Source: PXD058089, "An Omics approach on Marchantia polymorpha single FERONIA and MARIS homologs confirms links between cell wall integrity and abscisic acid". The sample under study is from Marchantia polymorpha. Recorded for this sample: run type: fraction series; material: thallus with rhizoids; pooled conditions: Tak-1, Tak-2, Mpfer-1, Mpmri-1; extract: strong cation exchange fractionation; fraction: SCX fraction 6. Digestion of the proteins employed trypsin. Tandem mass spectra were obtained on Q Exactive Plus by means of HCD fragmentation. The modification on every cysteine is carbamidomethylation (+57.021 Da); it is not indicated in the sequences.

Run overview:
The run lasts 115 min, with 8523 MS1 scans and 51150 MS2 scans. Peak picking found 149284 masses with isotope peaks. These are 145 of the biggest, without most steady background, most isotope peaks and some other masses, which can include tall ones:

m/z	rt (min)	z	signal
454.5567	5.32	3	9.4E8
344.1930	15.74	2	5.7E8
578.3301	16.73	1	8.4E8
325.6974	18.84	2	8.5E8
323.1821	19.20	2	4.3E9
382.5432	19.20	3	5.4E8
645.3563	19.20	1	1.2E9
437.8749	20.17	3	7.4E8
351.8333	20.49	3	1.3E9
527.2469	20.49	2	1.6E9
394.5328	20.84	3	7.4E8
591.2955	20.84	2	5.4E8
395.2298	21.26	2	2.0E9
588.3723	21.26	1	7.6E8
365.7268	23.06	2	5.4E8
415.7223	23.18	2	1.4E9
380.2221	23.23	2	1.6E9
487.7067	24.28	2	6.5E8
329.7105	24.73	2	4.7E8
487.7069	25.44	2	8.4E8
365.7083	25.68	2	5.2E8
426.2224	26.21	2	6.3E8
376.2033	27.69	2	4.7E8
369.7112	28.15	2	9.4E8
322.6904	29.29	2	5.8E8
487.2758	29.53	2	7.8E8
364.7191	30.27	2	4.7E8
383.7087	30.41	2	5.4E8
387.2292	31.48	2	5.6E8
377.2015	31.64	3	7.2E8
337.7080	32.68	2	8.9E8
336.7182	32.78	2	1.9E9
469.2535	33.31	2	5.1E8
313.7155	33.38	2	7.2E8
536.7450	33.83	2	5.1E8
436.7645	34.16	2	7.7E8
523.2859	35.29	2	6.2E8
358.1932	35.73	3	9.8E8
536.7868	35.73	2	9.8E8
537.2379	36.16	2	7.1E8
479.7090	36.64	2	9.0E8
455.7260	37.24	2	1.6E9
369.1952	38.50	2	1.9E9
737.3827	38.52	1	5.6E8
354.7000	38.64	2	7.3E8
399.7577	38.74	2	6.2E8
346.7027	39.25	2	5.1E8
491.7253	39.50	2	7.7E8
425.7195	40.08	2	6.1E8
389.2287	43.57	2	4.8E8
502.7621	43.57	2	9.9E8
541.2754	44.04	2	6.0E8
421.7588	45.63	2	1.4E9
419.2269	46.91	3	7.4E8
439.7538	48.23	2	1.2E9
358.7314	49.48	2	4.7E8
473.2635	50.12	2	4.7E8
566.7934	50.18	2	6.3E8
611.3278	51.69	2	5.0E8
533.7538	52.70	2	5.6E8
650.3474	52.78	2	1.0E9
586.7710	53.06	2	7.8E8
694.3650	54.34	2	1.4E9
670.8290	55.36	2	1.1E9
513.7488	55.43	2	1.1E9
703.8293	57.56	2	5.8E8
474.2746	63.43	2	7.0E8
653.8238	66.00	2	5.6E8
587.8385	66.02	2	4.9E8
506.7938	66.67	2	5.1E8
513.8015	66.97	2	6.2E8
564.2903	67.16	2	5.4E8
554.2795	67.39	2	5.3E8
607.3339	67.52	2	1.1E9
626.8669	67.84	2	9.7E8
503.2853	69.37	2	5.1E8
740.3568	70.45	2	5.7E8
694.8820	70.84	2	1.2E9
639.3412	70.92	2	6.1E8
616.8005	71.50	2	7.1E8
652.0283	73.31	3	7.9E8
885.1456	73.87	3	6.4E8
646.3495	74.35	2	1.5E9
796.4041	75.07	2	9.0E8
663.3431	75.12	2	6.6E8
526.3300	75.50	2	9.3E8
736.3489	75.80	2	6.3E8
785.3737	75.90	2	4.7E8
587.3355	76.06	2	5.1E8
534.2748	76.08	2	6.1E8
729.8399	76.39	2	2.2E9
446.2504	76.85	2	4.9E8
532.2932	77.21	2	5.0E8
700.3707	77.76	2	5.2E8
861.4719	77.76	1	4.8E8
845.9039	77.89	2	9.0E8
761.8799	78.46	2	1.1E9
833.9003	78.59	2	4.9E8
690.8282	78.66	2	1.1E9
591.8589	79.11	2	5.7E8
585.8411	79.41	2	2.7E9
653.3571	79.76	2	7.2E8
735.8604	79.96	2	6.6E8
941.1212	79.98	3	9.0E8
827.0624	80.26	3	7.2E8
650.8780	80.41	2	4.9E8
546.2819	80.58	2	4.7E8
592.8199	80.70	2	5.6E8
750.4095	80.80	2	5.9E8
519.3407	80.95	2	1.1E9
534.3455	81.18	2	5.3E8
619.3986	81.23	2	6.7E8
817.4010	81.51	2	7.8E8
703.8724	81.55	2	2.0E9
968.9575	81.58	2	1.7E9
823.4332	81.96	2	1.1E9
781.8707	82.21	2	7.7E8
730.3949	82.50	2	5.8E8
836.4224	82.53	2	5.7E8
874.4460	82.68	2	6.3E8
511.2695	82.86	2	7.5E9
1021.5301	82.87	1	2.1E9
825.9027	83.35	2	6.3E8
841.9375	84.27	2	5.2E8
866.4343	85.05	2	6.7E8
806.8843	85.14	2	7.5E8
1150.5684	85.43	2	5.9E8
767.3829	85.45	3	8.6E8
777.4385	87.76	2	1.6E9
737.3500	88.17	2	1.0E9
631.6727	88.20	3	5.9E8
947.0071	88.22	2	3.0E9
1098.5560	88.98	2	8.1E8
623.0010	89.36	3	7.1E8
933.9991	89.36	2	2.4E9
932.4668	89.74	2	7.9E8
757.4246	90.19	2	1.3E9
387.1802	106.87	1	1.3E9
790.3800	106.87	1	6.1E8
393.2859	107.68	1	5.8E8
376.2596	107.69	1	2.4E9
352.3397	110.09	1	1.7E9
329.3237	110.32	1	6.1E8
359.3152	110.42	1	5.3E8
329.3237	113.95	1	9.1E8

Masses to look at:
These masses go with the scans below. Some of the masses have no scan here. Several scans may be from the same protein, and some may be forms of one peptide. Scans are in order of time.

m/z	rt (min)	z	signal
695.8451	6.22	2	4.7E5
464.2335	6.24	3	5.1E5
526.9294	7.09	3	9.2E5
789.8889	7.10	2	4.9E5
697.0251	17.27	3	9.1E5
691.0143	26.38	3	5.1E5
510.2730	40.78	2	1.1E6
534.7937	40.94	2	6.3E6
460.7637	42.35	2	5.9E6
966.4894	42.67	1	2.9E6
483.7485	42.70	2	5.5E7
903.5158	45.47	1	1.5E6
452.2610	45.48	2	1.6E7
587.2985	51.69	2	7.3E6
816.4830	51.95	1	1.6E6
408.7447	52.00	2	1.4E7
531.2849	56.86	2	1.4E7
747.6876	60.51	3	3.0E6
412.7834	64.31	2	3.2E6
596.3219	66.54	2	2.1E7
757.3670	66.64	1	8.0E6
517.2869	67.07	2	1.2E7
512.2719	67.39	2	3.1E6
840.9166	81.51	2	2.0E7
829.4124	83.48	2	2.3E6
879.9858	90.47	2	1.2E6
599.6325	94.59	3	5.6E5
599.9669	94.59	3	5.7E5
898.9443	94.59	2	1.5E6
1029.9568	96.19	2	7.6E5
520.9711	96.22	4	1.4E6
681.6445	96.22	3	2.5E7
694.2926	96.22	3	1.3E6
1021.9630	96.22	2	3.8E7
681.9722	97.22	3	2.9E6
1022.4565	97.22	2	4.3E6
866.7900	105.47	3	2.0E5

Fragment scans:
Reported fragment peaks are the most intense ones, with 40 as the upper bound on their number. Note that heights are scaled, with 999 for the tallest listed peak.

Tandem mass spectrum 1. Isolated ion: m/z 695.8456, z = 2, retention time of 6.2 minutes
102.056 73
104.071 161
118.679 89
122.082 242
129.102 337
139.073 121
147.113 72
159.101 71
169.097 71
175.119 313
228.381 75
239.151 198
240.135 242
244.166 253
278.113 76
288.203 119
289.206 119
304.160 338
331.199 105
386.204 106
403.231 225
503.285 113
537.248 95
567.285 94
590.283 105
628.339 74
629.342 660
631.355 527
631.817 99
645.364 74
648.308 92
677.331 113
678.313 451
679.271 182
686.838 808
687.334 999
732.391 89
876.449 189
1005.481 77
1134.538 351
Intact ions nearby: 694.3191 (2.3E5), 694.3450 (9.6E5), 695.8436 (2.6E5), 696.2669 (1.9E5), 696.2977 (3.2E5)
Peptide: QKEEGSSAAATSPK
Estimated confidence: 99%
From: CBM20 domain-containing protein (Mp_1g09300, A0AAF6AN82)
Matched peaks:
precursor-NH3 2+	687.334
precursor-H2O 2+	686.838
y12	1134.538
y1-H2O	129.102
y2	244.166
b2-NH3	240.135
b2-H2O	239.151
y10	876.449
y5	503.285
b3	386.204
y3	331.199
y13 2+	631.817
y8	732.391
y11	1005.481
y7-NH3	628.339
y7	645.364
immonium E	102.056
y1	147.113

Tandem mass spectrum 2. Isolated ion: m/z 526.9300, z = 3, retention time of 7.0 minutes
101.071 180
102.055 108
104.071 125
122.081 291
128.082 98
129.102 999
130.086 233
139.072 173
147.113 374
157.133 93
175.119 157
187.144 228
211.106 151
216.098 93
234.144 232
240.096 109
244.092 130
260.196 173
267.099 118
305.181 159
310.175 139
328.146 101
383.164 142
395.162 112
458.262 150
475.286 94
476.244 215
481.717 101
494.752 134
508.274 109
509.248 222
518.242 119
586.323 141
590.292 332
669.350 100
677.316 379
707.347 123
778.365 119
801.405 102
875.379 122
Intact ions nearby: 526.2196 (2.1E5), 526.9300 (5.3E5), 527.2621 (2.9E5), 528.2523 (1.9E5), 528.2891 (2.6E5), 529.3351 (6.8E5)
Peptide: KTLDQTNTSNGNASK
Estimated confidence: 99%
From: CBM20 domain-containing protein (Mp_1g09300, A0AAF6AN82)
Matched peaks:
y1-H2O	129.102
y7	677.316
y1	147.113
y6	590.292
y1-NH3	130.086
y2	234.144
y5	476.244
immonium Q	101.071
y3	305.181
b4	458.262
b5	586.323
y9-NH3	875.379
y8	778.365
b7	801.405
b6-H2O	669.350

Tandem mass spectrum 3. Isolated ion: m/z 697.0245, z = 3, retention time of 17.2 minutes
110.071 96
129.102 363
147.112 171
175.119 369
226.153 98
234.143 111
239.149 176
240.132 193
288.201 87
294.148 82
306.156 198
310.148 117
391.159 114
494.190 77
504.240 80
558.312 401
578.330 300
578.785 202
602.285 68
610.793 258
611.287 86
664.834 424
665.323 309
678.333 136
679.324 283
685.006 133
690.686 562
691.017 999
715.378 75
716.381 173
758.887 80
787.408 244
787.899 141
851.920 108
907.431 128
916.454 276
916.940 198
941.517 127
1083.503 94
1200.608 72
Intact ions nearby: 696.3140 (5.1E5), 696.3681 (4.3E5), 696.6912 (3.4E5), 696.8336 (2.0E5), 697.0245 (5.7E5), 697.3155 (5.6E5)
Peptide: QKEEGSSAAATSPKPAVQSSK as its M+1 isotope
Estimated confidence: 90%
From: CBM20 domain-containing protein (Mp_1g09300, A0AAF6AN82)
Matched peaks:
precursor-NH3 3+	691.017
precursor-H2O 3+	690.686
y1-H2O	129.102
y19 2+	916.454
y17 2+	787.408
b2-NH3	240.132
b2-H2O	239.149
y7	716.381
y1	147.112
b14-NH3 2+	678.333
y19-H2O 2+	907.431
y9	941.517
y2	234.143
y18 2+	851.920
int(PK)	226.153
y16 2+	758.887
y15 2+	715.378

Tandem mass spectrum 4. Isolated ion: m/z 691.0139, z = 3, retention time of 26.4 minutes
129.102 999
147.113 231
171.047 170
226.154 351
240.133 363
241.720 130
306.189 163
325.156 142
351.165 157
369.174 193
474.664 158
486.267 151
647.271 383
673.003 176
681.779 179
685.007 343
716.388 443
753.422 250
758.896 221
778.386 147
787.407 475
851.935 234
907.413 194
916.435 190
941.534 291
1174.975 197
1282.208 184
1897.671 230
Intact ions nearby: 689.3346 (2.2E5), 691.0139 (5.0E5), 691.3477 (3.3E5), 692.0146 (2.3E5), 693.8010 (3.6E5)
Peptide: (-17.03)-QKEEGSSAAATSPKPAVQSSK
Estimated confidence: 90%
From: CBM20 domain-containing protein (Mp_1g09300, A0AAF6AN82)
Matched peaks:
y1-H2O	129.102
y17 2+	787.407
y7	716.388
b2	240.133
int(PK)	226.154
precursor-H2O 3+	685.007
y9	941.534
y18 2+	851.935
y1	147.113
y16 2+	758.896
b3	369.174
b3-H2O	351.165

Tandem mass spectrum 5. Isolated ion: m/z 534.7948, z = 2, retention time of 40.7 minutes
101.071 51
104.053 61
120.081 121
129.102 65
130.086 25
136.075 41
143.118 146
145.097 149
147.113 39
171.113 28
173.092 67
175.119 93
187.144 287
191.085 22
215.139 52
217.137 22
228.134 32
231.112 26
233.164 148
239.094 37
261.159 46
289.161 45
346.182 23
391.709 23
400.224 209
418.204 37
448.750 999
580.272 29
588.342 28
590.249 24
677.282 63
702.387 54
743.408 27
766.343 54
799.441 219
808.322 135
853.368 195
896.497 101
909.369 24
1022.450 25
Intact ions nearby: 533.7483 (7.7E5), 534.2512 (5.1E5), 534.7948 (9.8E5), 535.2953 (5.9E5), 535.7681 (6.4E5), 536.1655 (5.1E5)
Peptide: TAPPNLNSVR
Estimated confidence: 99%
From: Peroxidase (AXG93_2956s1340, A0A176WCB9)
Matched peaks:
y8 2+	448.750
y7	799.441
y7 2+	400.224
a2	145.097
y8	896.497
y1	175.119
b2	173.092
y6	702.387
int(NL)	228.134
y5	588.342
y7-NH3 2+	391.709

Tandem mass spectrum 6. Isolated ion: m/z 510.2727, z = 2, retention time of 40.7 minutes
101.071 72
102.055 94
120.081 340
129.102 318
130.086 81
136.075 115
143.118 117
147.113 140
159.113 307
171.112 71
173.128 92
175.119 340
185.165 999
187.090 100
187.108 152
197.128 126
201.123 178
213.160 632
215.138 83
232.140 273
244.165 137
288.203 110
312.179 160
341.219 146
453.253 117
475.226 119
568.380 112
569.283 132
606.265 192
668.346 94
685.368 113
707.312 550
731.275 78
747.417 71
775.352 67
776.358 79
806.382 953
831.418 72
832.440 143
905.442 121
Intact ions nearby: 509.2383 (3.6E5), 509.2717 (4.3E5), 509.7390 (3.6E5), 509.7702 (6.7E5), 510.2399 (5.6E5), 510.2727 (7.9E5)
Peptide: IVVTMQDGR as its M+1 isotope
Estimated confidence: 99%
From: PDZ domain-containing protein (AXG93_2891s1460, A0A176WNB6)
Matched peaks:
a2	185.165
y7	806.382
b2	213.160
y6	707.312
y1	175.119
y2	232.140
y5	606.265
int(VT)	201.123
y8	905.442
y4	475.226
int(VT-CO)	173.128
immonium Q	101.071

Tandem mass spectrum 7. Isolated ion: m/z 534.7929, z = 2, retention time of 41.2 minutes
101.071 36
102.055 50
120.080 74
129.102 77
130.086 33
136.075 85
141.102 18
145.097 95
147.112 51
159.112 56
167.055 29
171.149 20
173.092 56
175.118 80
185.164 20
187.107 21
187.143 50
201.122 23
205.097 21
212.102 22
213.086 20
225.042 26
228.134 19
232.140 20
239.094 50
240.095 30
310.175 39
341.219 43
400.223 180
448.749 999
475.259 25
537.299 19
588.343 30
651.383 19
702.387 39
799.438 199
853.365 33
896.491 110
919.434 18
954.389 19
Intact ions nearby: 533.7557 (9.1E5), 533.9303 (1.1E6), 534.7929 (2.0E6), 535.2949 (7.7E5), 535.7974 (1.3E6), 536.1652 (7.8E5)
The same precursor as scan 5. Recurring here: scan 5's b2, y1, y5, y6, y7, y7 2+, y8 and y8 2+.
Peptide: TAPPNLNSVR
Estimated confidence: 99%
From: Peroxidase (AXG93_2956s1340, A0A176WCB9)
Matched peaks:
y8 2+	448.749
y7	799.438
y7 2+	400.223
y8	896.491
a2	145.097
y1	175.118
int(SV-CO)	159.112
b2	173.092
y6	702.387
y5	588.343
y4	475.259
int(PN)	212.102
int(SV)	187.107
int(NL)	228.134

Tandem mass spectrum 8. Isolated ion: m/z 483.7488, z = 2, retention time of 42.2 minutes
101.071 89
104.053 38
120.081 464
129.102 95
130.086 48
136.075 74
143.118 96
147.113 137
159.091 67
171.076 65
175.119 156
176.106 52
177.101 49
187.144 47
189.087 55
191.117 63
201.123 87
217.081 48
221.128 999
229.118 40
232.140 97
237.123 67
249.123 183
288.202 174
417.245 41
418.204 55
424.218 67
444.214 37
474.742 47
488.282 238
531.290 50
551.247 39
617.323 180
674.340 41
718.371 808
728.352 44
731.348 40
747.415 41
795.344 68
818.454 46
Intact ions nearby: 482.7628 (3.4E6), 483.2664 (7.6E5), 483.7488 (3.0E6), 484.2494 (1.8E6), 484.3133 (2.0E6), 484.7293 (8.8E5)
Peptide: TFTEAEIR
Estimated confidence: 99%
From: CBM20 domain-containing protein (Mp_1g09300, A0AAF6AN82)
Matched peaks:
a2	221.128
y6	718.371
immonium F	120.081
y4	488.282
b2	249.123
y5	617.323
y2	288.202
y1	175.119
y7-H2O 2+	424.218
precursor-H2O 2+	474.742
y3	417.245

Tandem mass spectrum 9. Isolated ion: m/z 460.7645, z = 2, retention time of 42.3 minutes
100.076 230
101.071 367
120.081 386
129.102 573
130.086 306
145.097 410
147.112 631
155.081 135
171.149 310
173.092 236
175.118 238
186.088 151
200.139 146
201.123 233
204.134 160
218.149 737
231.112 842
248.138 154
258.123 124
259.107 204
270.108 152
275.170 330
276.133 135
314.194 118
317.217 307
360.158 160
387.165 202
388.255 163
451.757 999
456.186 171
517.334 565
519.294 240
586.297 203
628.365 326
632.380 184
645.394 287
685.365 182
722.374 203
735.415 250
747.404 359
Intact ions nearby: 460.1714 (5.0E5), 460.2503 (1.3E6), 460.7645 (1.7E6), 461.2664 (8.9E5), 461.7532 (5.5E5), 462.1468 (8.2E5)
Peptide: QFQSLVAK
Estimated confidence: 99%
From: CBM20 domain-containing protein (Mp_1g09300, A0AAF6AN82)
Matched peaks:
precursor-H2O 2+	451.757
y2	218.149
y1	147.112
y1-H2O	129.102
y5	517.334
immonium F	120.081
a1	101.071
y6-NH3	628.365
y3	317.217
y1-NH3	130.086
y6	645.394
y2-NH3	201.123
b2-NH3	259.107
b5-H2O	586.297
b3-NH3	387.165
b6-H2O	685.365
a2	248.138
y2-H2O	200.139
b2	276.133
b2-H2O	258.123
y6-H2O 2+	314.194
Apparently also in the isolation window: ATDIMIAGK (2+, m/z 460.25): b2 173.092, y2 204.134, y3 275.170, y4 388.255, y5 519.294, y6 632.380, y7 747.404

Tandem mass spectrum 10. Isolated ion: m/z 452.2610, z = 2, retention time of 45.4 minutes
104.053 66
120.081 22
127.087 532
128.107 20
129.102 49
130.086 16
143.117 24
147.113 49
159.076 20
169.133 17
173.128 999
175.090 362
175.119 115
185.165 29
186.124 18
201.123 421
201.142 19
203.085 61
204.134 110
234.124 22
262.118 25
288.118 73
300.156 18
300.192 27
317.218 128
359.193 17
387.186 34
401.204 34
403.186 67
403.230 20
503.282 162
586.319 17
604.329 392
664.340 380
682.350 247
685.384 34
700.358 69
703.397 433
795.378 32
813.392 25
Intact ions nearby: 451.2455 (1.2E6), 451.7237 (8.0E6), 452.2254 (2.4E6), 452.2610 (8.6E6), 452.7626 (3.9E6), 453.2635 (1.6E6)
Peptide: SLVTGELGK
Estimated confidence: 99%
From: CBM20 domain-containing protein (Mp_1g09300, A0AAF6AN82)
Matched peaks:
a2	173.128
y7	703.397
b2	201.123
y6	604.329
y5	503.282
y3	317.218
y2	204.134
int(TGE)	288.118
y1	147.113
y1-H2O	129.102
y7-H2O	685.384
int(VTGE)	387.186
int(TGEL)	401.204
b3	300.192
int(TG)	159.076
int(GEL)	300.156
y2-H2O	186.124
y6-H2O	586.319
y1-NH3	130.086

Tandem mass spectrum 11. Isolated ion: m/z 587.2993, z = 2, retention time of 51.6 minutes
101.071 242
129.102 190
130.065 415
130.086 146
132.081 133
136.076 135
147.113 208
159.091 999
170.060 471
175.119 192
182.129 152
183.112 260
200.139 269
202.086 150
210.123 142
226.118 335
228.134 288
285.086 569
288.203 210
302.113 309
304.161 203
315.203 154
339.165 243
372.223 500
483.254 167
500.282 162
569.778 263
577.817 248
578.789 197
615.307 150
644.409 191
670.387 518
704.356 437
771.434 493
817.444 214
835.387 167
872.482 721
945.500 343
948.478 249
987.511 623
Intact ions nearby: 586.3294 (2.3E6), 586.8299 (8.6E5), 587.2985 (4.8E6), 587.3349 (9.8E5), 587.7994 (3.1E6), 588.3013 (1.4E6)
Peptide: WDTTGLQGPAK
Estimated confidence: 99%
From: CBM20 domain-containing protein (Mp_1g09300, A0AAF6AN82)
Matched peaks:
immonium W	159.091
y9	872.482
y10	987.511
y7	670.387
y4	372.223
y8	771.434
int(GPA)	226.118
b2	302.113
y2-H2O	200.139
immonium Q	101.071
y1	147.113
precursor-NH3 2+	578.789
y1-H2O	129.102
y5-NH3	483.254
y5	500.282
y3	315.203
y1-NH3	130.086

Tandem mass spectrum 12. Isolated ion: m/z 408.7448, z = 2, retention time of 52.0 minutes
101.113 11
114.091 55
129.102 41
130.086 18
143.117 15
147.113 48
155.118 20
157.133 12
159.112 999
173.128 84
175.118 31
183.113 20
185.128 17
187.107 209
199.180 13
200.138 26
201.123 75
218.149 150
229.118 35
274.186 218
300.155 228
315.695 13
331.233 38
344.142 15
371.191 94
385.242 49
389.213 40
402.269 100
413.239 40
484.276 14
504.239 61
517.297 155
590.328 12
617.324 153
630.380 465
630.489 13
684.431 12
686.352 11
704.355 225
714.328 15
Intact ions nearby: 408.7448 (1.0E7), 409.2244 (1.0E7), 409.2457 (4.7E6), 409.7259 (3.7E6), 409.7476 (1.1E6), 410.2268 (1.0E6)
Peptide: SVIDAIAK
Estimated confidence: 99%
From: CBM20 domain-containing protein (Mp_1g09300, A0AAF6AN82)
Matched peaks:
a2	159.112
y6	630.380
int(IDA)	300.155
b2	187.107
y5	517.297
y2	218.149
y4	402.269
int(DAIA)	371.191
y2-NH3	201.123
y4-NH3	385.242
y1	147.113
y1-H2O	129.102
int(IDAI)	413.239
y3	331.233
int(ID)	229.118
y2-H2O	200.138
y1-NH3	130.086
int(AI)	185.128
y6 2+	315.695
int(AI-CO)	157.133
Apparently also in the isolation window: LSLDDVR (2+, m/z 409.22): y1 175.118, y2 274.186, y3 389.213, y4 504.239, y5 617.324, y6 704.355

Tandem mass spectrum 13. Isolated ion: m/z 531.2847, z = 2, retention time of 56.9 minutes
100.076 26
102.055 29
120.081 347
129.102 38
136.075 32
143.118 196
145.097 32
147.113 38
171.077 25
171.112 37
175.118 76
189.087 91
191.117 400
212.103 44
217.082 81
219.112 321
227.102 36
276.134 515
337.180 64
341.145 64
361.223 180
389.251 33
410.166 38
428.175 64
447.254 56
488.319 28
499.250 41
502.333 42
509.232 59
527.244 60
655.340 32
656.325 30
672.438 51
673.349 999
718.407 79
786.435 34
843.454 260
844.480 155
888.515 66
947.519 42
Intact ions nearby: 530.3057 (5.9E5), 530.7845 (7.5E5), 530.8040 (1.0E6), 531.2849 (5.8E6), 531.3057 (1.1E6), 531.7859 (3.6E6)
Peptide: AFGIPENSVK
Estimated confidence: 99%
From: CBM20 domain-containing protein (Mp_1g09300, A0AAF6AN82)
Matched peaks:
y6	673.349
b3	276.134
a2	191.117
immonium F	120.081
b2	219.112
y8	843.454
int(GI-CO)	143.118
int(PEN)	341.145
y6 2+	337.180
int(PENS)	428.175
int(PENSV)	527.244
y4	447.254
y1	147.113
y1-H2O	129.102
int(GI)	171.112
int(PE)	227.102
y7	786.435
y6-H2O	655.340
y6-NH3	656.325
immonium E	102.055

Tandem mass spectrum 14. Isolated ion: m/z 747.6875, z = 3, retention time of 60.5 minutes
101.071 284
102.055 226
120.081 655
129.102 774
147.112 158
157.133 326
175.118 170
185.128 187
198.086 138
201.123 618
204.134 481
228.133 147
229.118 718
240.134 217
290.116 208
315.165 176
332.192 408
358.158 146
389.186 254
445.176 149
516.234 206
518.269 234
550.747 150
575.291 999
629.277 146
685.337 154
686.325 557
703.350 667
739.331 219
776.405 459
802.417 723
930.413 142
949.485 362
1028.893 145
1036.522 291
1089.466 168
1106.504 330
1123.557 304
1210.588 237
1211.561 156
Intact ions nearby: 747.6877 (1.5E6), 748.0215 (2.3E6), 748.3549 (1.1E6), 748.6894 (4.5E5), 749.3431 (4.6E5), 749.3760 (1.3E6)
Peptide: VEEKPAM(+15.99)ETSSSFVQGWQGK
Estimated confidence: 99%
From: CBM20 domain-containing protein (Mp_1g09300, A0AAF6AN82)
Matched peaks:
y5	575.291
y1-H2O	129.102
y7	802.417
b2	229.118
y6	703.350
immonium F	120.081
a2	201.123
y6-NH3	686.325
y2	204.134
y3	332.192
y8	949.485
y10	1123.557
y9	1036.522
immonium Q	101.071
y11	1210.588
y4	518.269
immonium E	102.055
b9 2+	516.234
y3-NH3	315.165
y1	147.112
b10-H2O 2+	550.747
int(PAM(+15.99)E)	445.176
int(VQ)	228.133
b3	358.158
b8	930.413

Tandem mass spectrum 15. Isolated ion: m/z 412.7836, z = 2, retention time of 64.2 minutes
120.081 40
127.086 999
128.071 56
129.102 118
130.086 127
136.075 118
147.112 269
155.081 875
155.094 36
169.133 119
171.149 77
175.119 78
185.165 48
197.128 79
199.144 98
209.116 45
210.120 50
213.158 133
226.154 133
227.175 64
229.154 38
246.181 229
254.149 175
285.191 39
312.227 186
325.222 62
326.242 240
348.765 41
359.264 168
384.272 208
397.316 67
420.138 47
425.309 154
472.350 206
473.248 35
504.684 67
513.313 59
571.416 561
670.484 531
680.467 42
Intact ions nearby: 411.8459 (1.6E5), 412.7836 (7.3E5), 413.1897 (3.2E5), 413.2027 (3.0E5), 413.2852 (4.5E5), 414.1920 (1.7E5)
Peptide: GPVVLLVK
Estimated confidence: 99%
From: CBM20 domain-containing protein (Mp_1g09300, A0AAF6AN82)
Matched peaks:
a2	127.086
b2	155.081
y5	571.416
y6	670.484
y1	147.112
int(VLL)	326.242
y2	246.181
y7 2+	384.272
y4	472.350
int(VVL)	312.227
b3	254.149
y3	359.264
int(VVLL)	425.309
int(VL)	213.158
a3	226.154
y1-NH3	130.086
int(PV-CO)	169.133
y1-H2O	129.102
int(VV)	199.144
int(PV)	197.128
int(VV-CO)	171.149
int(LL)	227.175
int(VL-CO)	185.165
y2-NH3	229.154

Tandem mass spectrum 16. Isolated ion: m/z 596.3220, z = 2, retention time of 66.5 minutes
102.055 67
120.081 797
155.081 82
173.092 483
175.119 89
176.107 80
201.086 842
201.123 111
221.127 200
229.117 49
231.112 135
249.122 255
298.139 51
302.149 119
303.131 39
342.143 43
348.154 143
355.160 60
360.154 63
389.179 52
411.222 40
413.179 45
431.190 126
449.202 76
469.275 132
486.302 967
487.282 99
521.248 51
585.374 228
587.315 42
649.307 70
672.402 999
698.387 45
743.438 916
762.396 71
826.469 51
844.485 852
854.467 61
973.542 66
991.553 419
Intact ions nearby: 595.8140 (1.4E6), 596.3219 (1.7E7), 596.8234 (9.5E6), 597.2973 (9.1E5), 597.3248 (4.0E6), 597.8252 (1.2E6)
Peptide: AEFTASVPLTR
Estimated confidence: 99%
From: CBM20 domain-containing protein (Mp_1g09300, A0AAF6AN82)
Matched peaks:
y6	672.402
y4	486.302
y7	743.438
y8	844.485
b2	201.086
immonium F	120.081
a2	173.092
y9	991.553
int(FT)	249.122
y5	585.374
int(FT-CO)	221.127
b3	348.154
int(FT-H2O)	231.112
y4-NH3	469.275
b4-H2O	431.190
y1	175.119
b4	449.202
immonium E	102.055
y9-H2O	973.542
y8-H2O	826.469
precursor-H2O 2+	587.315

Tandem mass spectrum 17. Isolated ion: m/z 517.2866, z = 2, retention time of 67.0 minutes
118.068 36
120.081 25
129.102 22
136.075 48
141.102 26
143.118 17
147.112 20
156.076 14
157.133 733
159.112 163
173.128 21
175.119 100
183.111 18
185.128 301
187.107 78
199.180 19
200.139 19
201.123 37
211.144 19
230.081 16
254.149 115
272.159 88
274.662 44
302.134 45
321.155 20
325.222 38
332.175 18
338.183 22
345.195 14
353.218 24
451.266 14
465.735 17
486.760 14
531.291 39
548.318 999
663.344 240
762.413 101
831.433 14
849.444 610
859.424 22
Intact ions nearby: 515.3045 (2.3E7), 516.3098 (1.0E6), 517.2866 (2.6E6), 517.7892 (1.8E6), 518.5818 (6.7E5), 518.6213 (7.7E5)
Peptide: ALSVDPLYR
Estimated confidence: 99%
From: CBM20 domain-containing protein (Mp_1g09300, A0AAF6AN82)
Matched peaks:
y4	548.318
a2	157.133
y7	849.444
b2	185.128
y5	663.344
int(SV-CO)	159.112
b3-H2O	254.149
y6	762.413
y1	175.119
b3	272.159
int(SV)	187.107
immonium Y	136.075
int(SVD)	302.134
y4 2+	274.662
y4-NH3	531.291
int(LS)	201.123
b4-H2O	353.218
y2	338.183
int(LS-CO)	173.128
y2-NH3	321.155
int(PL)	211.144
int(LS-H2O)	183.111
y5 2+	332.175
y7-H2O	831.433
y3	451.266

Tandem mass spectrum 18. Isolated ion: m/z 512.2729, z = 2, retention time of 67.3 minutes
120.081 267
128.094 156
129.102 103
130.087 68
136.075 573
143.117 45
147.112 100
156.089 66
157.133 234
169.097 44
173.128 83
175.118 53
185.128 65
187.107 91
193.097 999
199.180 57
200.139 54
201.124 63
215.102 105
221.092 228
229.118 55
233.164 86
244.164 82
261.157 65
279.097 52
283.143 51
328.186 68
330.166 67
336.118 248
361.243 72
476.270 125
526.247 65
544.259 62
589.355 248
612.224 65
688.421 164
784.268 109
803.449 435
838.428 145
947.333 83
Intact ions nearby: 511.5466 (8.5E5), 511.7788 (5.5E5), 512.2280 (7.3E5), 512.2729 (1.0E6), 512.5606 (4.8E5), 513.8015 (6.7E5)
Peptide: GYDVIDTIK
Estimated confidence: 99%
From: Peroxidase (AXG93_2956s1340, A0A176WCB9)
Matched peaks:
a2	193.097
immonium Y	136.075
y7	803.449
b3	336.118
y5	589.355
b2	221.092
y6	688.421
y4	476.270
int(DV)	215.102
y1-H2O	129.102
y1	147.112
int(DV-CO)	187.107
y3	361.243
int(DVI)	328.186
y1-NH3	130.087
int(IDT)	330.166
int(ID-CO)	201.124
int(ID)	229.118
int(YD)	279.097

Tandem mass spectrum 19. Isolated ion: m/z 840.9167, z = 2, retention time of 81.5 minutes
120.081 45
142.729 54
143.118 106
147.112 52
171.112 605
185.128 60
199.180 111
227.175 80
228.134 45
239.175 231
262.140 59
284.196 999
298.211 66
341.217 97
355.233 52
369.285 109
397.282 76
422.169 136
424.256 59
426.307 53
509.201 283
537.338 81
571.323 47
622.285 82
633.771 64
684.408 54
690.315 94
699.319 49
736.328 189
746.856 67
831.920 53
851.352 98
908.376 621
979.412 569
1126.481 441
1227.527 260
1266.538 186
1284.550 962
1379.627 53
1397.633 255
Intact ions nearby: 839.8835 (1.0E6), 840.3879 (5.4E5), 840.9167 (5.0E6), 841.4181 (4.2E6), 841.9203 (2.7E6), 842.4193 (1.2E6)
Peptide: VALLGTFAGDNLSCDK
Estimated confidence: 99%
From: Chitin-binding type-1 domain-containing protein (Mp_4g01780, A0AAF6B5A4)
Matched peaks:
b3	284.196
y12	1284.550
y8	908.376
b2	171.112
y9	979.412
y10	1126.481
y4	509.201
y11	1227.527
y13	1397.633
y6	736.328
y12-H2O	1266.538
y3	422.169
int(LL-CO)	199.180
a4	369.285
a2	143.118
y7	851.352
y13-H2O 2+	690.315
y5	622.285
b6-H2O	537.338
int(LL)	227.175
b4	397.282
y14-H2O 2+	746.856
int(ALL)	298.211
y12-H2O 2+	633.771
int(AL)	185.128
y2	262.140
b7-H2O	684.408
y13-H2O	1379.627
y1	147.112
int(ALLG)	355.233
y13 2+	699.319
immonium F	120.081
int(NL)	228.134

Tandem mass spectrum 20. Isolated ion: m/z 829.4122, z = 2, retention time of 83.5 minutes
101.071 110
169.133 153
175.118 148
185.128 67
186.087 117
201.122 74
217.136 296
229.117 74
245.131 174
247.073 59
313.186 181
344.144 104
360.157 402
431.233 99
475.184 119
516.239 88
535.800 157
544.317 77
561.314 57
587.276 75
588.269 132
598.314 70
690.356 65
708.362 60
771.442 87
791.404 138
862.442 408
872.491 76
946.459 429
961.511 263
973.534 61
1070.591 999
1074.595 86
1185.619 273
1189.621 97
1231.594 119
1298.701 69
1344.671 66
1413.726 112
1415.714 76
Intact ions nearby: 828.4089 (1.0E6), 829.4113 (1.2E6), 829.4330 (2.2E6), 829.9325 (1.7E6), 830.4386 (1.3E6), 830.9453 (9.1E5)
Peptide: NAGPEDLVATEAMLAR
Estimated confidence: 99%
From: CBM20 domain-containing protein (Mp_1g09300, A0AAF6AN82)
Matched peaks:
y8	862.442
y9	961.511
y1	175.118
y7	791.404
b2	186.087
y11	1189.621
y10	1074.595
y13	1415.714
y6	690.356
y13 2+	708.362
y5	561.314
Apparently also in the isolation window: LMDLDPTTNLLQQR (2+, m/z 829.43): b2 245.131, b3 360.157, y3 431.233, y4 544.317, b5 588.269, y6 771.442, y7 872.491, y8 973.534, y9 1070.591, y10 1185.619, y11 1298.701, y12 1413.726

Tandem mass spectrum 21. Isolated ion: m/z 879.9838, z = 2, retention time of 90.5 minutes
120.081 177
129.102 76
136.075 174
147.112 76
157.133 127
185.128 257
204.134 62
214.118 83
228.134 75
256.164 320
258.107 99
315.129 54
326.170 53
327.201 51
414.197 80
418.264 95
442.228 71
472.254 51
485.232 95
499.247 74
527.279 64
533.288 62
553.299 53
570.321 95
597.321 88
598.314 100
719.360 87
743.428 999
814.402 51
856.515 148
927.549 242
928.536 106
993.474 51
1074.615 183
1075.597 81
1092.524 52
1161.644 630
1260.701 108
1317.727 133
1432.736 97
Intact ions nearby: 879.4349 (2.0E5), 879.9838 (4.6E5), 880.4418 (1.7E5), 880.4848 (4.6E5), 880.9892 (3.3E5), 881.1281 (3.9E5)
Peptide: ALAADGVSFAIPIDSALK
Estimated confidence: 99%
From: PDZ domain-containing protein (AXG93_2891s1460, A0A176WNB6)
Matched peaks:
y7	743.428
y11	1161.644
b3	256.164
b2	185.128
y9	927.549
y10	1074.615
immonium F	120.081
y8	856.515
y13	1317.727
a2	157.133
y12	1260.701
b7	598.314
int(AAD)	258.107
a7	570.321
y4	418.264
int(PIDSAL)	597.321
y1-H2O	129.102
y1	147.112
b6	499.247
b5	442.228
y5	533.288
int(AADG)	315.129
int(PID)	326.170
b4	327.201
b9-H2O	814.402

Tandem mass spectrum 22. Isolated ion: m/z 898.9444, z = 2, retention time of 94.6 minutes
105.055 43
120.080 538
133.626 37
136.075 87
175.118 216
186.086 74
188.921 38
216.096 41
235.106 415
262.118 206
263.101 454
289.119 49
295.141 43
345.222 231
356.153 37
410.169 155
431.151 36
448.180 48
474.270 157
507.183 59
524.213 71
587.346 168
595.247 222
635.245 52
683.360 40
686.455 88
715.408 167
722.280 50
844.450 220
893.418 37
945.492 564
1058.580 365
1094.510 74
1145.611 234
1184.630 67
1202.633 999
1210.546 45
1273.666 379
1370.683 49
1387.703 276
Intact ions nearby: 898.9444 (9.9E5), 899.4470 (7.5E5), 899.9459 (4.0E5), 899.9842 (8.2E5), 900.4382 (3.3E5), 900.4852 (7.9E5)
Peptide: DFFNAGSLTEQLEGLR
Estimated confidence: 99%
From: CBM20 domain-containing protein (Mp_1g09300, A0AAF6AN82)
Matched peaks:
y11	1202.633
y8	945.492
immonium F	120.080
b2	263.101
a2	235.106
y12	1273.666
y9	1058.580
y13	1387.703
y10	1145.611
y3	345.222
b5	595.247
y7	844.450
y1	175.118
int(FN)	262.118
y5	587.346
y6	715.408
y4	474.270
b3	410.169
int(NA)	186.086
b4	524.213
y11-H2O	1184.630
b4-NH3	507.183
b6-NH3	635.245
b7-NH3	722.280
y13-NH3	1370.683
b11	1210.546
int(FF)	295.141
int(AGS)	216.096

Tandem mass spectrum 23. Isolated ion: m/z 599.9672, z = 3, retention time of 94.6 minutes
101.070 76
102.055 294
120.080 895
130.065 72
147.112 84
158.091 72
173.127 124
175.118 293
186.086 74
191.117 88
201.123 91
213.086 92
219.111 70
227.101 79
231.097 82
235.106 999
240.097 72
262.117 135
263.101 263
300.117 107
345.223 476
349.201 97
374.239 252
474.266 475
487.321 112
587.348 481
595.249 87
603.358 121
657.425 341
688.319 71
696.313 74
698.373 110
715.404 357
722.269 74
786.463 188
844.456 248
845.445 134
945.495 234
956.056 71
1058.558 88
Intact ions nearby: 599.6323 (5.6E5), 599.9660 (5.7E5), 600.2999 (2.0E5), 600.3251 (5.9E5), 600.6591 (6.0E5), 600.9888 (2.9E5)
Peptide: DFFNAGSLTEQLEGLR as its M+1 isotope
Estimated confidence: 99%
From: CBM20 domain-containing protein (Mp_1g09300, A0AAF6AN82)
Matched peaks:
a2	235.106
immonium F	120.080
y5	587.348
y3	345.223
y4	474.266
y6	715.404
immonium E	102.055
y1	175.118
b2	263.101
y8	945.495
int(FN)	262.117
int(SL-CO)	173.127
y6-NH3	698.373
y6-H2O 2+	349.201
int(TE-H2O)	213.086
int(SL)	201.123
b5	595.249
int(TE)	231.097
immonium Q	101.070
int(NA)	186.086
b7-NH3	722.269
y1-NH3	158.091

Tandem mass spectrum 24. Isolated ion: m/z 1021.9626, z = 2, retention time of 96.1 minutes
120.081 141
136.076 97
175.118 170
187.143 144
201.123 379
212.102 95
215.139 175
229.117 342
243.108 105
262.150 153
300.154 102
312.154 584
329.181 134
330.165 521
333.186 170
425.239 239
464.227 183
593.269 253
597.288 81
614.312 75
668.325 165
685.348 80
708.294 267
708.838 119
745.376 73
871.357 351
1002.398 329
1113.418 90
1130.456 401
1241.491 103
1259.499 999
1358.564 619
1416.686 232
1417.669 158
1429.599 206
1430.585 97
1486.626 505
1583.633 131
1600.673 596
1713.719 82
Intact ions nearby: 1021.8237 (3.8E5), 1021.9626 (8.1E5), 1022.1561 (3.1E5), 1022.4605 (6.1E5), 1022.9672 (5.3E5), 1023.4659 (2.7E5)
Peptide: DITLNGAVEQMYDEMASR
Estimated confidence: 99%
From: Large ribosomal subunit protein eL20 domain-containing protein (AXG93_773s1220, A0A176WAZ8)
Matched peaks:
y10	1259.499
y11	1358.564
y14	1600.673
b3-H2O	312.154
b3	330.165
y13	1486.626
y9	1130.456
a2	201.123
y7	871.357
b2	229.117
y8	1002.398
y6	708.294
y5	593.269
b4-H2O	425.239
y12	1429.599
y4	464.227
int(IT)	215.139
y3	333.186
y1	175.118
b7-NH3	668.325
y2	262.150
int(IT-CO)	187.143
int(TLN)	329.181
y14-NH3	1583.633
int(NGA)	243.108
y10-H2O	1241.491
int(AVE)	300.154
immonium Y	136.076
b6-NH3	597.288
b7	685.348
b6	614.312

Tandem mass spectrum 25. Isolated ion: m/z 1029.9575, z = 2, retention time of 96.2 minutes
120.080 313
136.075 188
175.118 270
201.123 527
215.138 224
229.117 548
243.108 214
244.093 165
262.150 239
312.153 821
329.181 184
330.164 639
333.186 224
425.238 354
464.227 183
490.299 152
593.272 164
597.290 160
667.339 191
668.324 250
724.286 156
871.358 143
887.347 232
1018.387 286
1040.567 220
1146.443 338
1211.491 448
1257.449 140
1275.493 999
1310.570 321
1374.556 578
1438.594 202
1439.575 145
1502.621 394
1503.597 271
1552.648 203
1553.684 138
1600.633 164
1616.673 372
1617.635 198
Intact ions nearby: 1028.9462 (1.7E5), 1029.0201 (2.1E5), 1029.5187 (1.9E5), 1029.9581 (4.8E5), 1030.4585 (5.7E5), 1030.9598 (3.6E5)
Against scan 24, this peptide measures about 15.99 Da heavier. Shared peaks include that scan's b2, b3, y1, y2, y3, y4, y5 and y7. Shifted by that mass: that scan's y8 to 1018.387, y9 to 1146.443, y10 to 1275.493, y11 to 1374.556, y13 to 1502.621.
Peptide: DITLNGAVEQM(+15.99)YDEMASR
Estimated confidence: 99%
From: Large ribosomal subunit protein eL20 domain-containing protein (AXG93_773s1220, A0A176WAZ8)
Matched peaks:
y10	1275.493
b3-H2O	312.153
b3	330.164
y11	1374.556
b2	229.117
a2	201.123
y10-CH4SO	1211.491
y13	1502.621
y14	1616.673
b4-H2O	425.238
y9	1146.443
y11-CH4SO	1310.570
y8	1018.387
y1	175.118
b7-NH3	668.324
y2	262.150
y3	333.186
int(IT)	215.138
int(NGA)	243.108
b7-H2O	667.339
immonium Y	136.075
int(TLN)	329.181
y4	464.227
y5	593.272
b6-NH3	597.290
y7	871.358

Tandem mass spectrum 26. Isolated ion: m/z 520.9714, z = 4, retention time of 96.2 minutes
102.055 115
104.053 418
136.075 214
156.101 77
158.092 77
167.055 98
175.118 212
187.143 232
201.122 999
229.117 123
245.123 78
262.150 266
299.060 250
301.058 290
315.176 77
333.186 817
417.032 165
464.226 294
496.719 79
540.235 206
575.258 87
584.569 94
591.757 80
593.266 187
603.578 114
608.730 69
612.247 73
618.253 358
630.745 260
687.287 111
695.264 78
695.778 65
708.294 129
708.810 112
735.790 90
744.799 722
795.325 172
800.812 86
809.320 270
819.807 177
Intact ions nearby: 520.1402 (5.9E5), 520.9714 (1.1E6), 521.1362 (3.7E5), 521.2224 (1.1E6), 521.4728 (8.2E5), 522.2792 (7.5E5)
Peptide: DITLNGAVEQMYDEMASR, carrying a calcium ion in place of two protons (+37.947 Da) at an undetermined site
Estimated confidence: 40%
Other contenders: anything else, 60%
From: Large ribosomal subunit protein eL20 domain-containing protein (AXG93_773s1220, A0A176WAZ8), if the peptide is right
Matched peaks:
a2	201.122
y3	333.186
immonium M	104.053
y4	464.226
y2	262.150
immonium Y	136.075
y1	175.118
y5	593.266
y14 2+	819.807
y6	708.294
b2	229.117
immonium E	102.055
y5-H2O	575.258
y2-NH3	245.123
y3-H2O	315.176
y1-NH3	158.092

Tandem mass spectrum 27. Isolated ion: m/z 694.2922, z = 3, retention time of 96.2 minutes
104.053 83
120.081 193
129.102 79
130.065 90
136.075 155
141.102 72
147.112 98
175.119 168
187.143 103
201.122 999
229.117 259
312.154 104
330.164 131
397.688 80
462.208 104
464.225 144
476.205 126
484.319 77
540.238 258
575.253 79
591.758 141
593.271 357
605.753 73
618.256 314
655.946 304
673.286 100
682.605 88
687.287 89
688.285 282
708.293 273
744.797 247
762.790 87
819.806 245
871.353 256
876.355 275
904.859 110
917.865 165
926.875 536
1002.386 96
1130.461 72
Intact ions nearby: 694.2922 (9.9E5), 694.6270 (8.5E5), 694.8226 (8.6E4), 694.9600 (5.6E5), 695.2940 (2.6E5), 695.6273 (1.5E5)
Against scan 24, the neutral mass is about 37.94 Da heavier. The peaks in common include that scan's b3, y1, y4, y5, y6, y7, y8 and y9.
Peptide: DITLNGAVEQMYDEMASR, carrying a calcium ion in place of two protons (+37.947 Da) at an undetermined site
Estimated confidence: 90%
From: Large ribosomal subunit protein eL20 domain-containing protein (AXG93_773s1220, A0A176WAZ8)
Matched peaks:
a2	201.122
y16 2+	926.875
y5	593.271
y16 3+	618.256
y17 3+	655.946
precursor-H2O 3+	688.285
y15 2+	876.355
y6	708.293
b2	229.117
y7	871.353
y14 2+	819.806
y1	175.119
y16-H2O 2+	917.865
immonium Y	136.075
y4	464.225
b3	330.164
b3-H2O	312.154
y8	1002.386
y13 2+	762.790
immonium M	104.053
y5-H2O	575.253
y9	1130.461

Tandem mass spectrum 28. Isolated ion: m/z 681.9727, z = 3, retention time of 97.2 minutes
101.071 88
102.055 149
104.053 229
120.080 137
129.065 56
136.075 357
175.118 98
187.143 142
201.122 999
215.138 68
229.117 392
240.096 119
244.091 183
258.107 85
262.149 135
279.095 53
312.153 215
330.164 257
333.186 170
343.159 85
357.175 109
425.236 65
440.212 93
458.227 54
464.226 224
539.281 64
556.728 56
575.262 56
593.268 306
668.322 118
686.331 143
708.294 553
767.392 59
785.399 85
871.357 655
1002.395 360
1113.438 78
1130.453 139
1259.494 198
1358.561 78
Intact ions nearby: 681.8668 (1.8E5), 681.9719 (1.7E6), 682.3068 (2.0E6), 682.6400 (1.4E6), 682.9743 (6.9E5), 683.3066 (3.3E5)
Compared with scan 24, this peptide measures about 0.99 Da heavier. Shared peaks include scan 24's y4, y5, y6, y7, y8, y9, y10 and y11. Shifted by that mass: that scan's b7 to 686.331.
Peptide: DITLN(+0.98)GAVEQMYDEMASR
Estimated confidence: 90%
From: Large ribosomal subunit protein eL20 domain-containing protein (AXG93_773s1220, A0A176WAZ8)
Matched peaks:
a2	201.122
y7	871.357
y6	708.294
b2	229.117
y8	1002.395
immonium Y	136.075
y5	593.268
b3	330.164
immonium M	104.053
y4	464.226
b3-H2O	312.153
y10	1259.494
int(N(+0.98)GA)	244.091
y3	333.186
immonium E	102.055
b7	686.331
int(IT-CO)	187.143
y9	1130.453
y2	262.149
int(EQ-H2O)	240.096
b7-H2O	668.322
int(VEQ)	357.175
y1	175.118
immonium Q	101.071
int(N(+0.98)GAV)	343.159
b8	785.399
int(EQ)	258.107
y11	1358.561
int(IT)	215.138
b4-H2O	425.236
b8-H2O	767.392
y5-H2O	575.262
y9-H2O 2+	556.728
int(GA)	129.065
int(YD)	279.095

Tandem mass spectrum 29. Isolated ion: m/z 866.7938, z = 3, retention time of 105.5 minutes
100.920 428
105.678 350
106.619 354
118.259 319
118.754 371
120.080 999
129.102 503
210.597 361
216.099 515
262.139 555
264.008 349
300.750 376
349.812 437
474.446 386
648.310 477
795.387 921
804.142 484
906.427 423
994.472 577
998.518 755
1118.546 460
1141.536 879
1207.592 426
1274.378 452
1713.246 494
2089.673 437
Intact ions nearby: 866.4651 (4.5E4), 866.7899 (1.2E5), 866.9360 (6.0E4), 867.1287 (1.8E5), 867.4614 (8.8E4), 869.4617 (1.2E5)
Peptide: not identified

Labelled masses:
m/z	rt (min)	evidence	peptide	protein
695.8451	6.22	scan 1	QKEEGSSAAATSPK	CBM20 domain-containing protein (A0AAF6AN82)
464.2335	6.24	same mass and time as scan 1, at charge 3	QKEEGSSAAATSPK	CBM20 domain-containing protein (A0AAF6AN82)
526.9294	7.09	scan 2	KTLDQTNTSNGNASK	CBM20 domain-containing protein (A0AAF6AN82)
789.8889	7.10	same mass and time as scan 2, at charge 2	KTLDQTNTSNGNASK	CBM20 domain-containing protein (A0AAF6AN82)
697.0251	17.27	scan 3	QKEEGSSAAATSPKPAVQSSK as its M+1 isotope	CBM20 domain-containing protein (A0AAF6AN82)
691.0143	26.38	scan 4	(-17.03)-QKEEGSSAAATSPKPAVQSSK	CBM20 domain-containing protein (A0AAF6AN82)
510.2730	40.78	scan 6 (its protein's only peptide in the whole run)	IVVTMQDGR as its M+1 isotope	PDZ domain-containing protein (A0A176WNB6) (rests on one peptide)
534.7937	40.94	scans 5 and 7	TAPPNLNSVR	Peroxidase (A0A176WCB9)
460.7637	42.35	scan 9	QFQSLVAK	CBM20 domain-containing protein (A0AAF6AN82)
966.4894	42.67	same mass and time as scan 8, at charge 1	TFTEAEIR	CBM20 domain-containing protein (A0AAF6AN82)
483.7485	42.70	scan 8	TFTEAEIR	CBM20 domain-containing protein (A0AAF6AN82)
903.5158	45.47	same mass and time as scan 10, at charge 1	SLVTGELGK	CBM20 domain-containing protein (A0AAF6AN82)
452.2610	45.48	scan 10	SLVTGELGK	CBM20 domain-containing protein (A0AAF6AN82)
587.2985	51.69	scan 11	WDTTGLQGPAK	CBM20 domain-containing protein (A0AAF6AN82)
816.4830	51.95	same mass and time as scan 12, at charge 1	SVIDAIAK	CBM20 domain-containing protein (A0AAF6AN82)
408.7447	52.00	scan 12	SVIDAIAK	CBM20 domain-containing protein (A0AAF6AN82)
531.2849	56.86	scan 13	AFGIPENSVK	CBM20 domain-containing protein (A0AAF6AN82)
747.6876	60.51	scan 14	VEEKPAM(+15.99)ETSSSFVQGWQGK	CBM20 domain-containing protein (A0AAF6AN82)
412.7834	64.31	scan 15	GPVVLLVK	CBM20 domain-containing protein (A0AAF6AN82)
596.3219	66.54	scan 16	AEFTASVPLTR	CBM20 domain-containing protein (A0AAF6AN82)
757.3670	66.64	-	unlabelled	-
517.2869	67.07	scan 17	ALSVDPLYR	CBM20 domain-containing protein (A0AAF6AN82)
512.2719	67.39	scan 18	GYDVIDTIK	Peroxidase (A0A176WCB9)
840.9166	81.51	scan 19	VALLGTFAGDNLSCDK	Chitin-binding type-1 domain-containing protein (A0AAF6B5A4)
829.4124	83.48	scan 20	NAGPEDLVATEAMLAR	CBM20 domain-containing protein (A0AAF6AN82)
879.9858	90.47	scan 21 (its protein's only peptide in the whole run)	ALAADGVSFAIPIDSALK	PDZ domain-containing protein (A0A176WNB6) (rests on one peptide)
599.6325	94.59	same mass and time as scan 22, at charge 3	DFFNAGSLTEQLEGLR	CBM20 domain-containing protein (A0AAF6AN82)
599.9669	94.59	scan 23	DFFNAGSLTEQLEGLR as its M+1 isotope	CBM20 domain-containing protein (A0AAF6AN82)
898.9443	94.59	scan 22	DFFNAGSLTEQLEGLR	CBM20 domain-containing protein (A0AAF6AN82)
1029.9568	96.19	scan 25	DITLNGAVEQM(+15.99)YDEMASR	Large ribosomal subunit protein eL20 domain-containing protein (A0A176WAZ8)
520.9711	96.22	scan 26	DITLNGAVEQMYDEMASR + a calcium ion in place of two protons (+37.947 Da) (site open) (only a guess)	Large ribosomal subunit protein eL20 domain-containing protein (A0A176WAZ8), if the peptide is right
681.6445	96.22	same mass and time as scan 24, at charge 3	DITLNGAVEQMYDEMASR	Large ribosomal subunit protein eL20 domain-containing protein (A0A176WAZ8)
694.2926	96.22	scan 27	DITLNGAVEQMYDEMASR with a calcium ion in place of two protons (+37.947 Da); the site is not settled	Large ribosomal subunit protein eL20 domain-containing protein (A0A176WAZ8)
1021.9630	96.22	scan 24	DITLNGAVEQMYDEMASR	Large ribosomal subunit protein eL20 domain-containing protein (A0A176WAZ8)
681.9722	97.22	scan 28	DITLN(+0.98)GAVEQMYDEMASR	Large ribosomal subunit protein eL20 domain-containing protein (A0A176WAZ8)
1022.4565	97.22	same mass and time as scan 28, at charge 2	DITLN(+0.98)GAVEQMYDEMASR	Large ribosomal subunit protein eL20 domain-containing protein (A0A176WAZ8)
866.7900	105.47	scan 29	unlabelled	-

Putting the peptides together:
- Scans 1, 2, 3, 4, 8, 9, 10, 11, 12, 13, 14, 15, 16, 17, 20, 22 and 23: 15 peptides of CBM20 domain-containing protein (Mp_1g09300, A0AAF6AN82). These scans cover residues 223-242, 261-271, 292-300, 376-386, 415-430, 455-470, 489-503, 677-694, 750-757, 844-864, 939-946, 976-983 and 1155-1163 of its 1205 residues.
- Scans 5, 7 and 18: 2 peptides of Peroxidase (AXG93_2956s1340, A0A176WCB9). These scans cover residues 97-115 of its 349 residues.
- Scans 6 and 21: 2 peptides of PDZ domain-containing protein (AXG93_2891s1460, A0A176WNB6). These scans cover residues 223-231 and 342-359 of its 477 residues.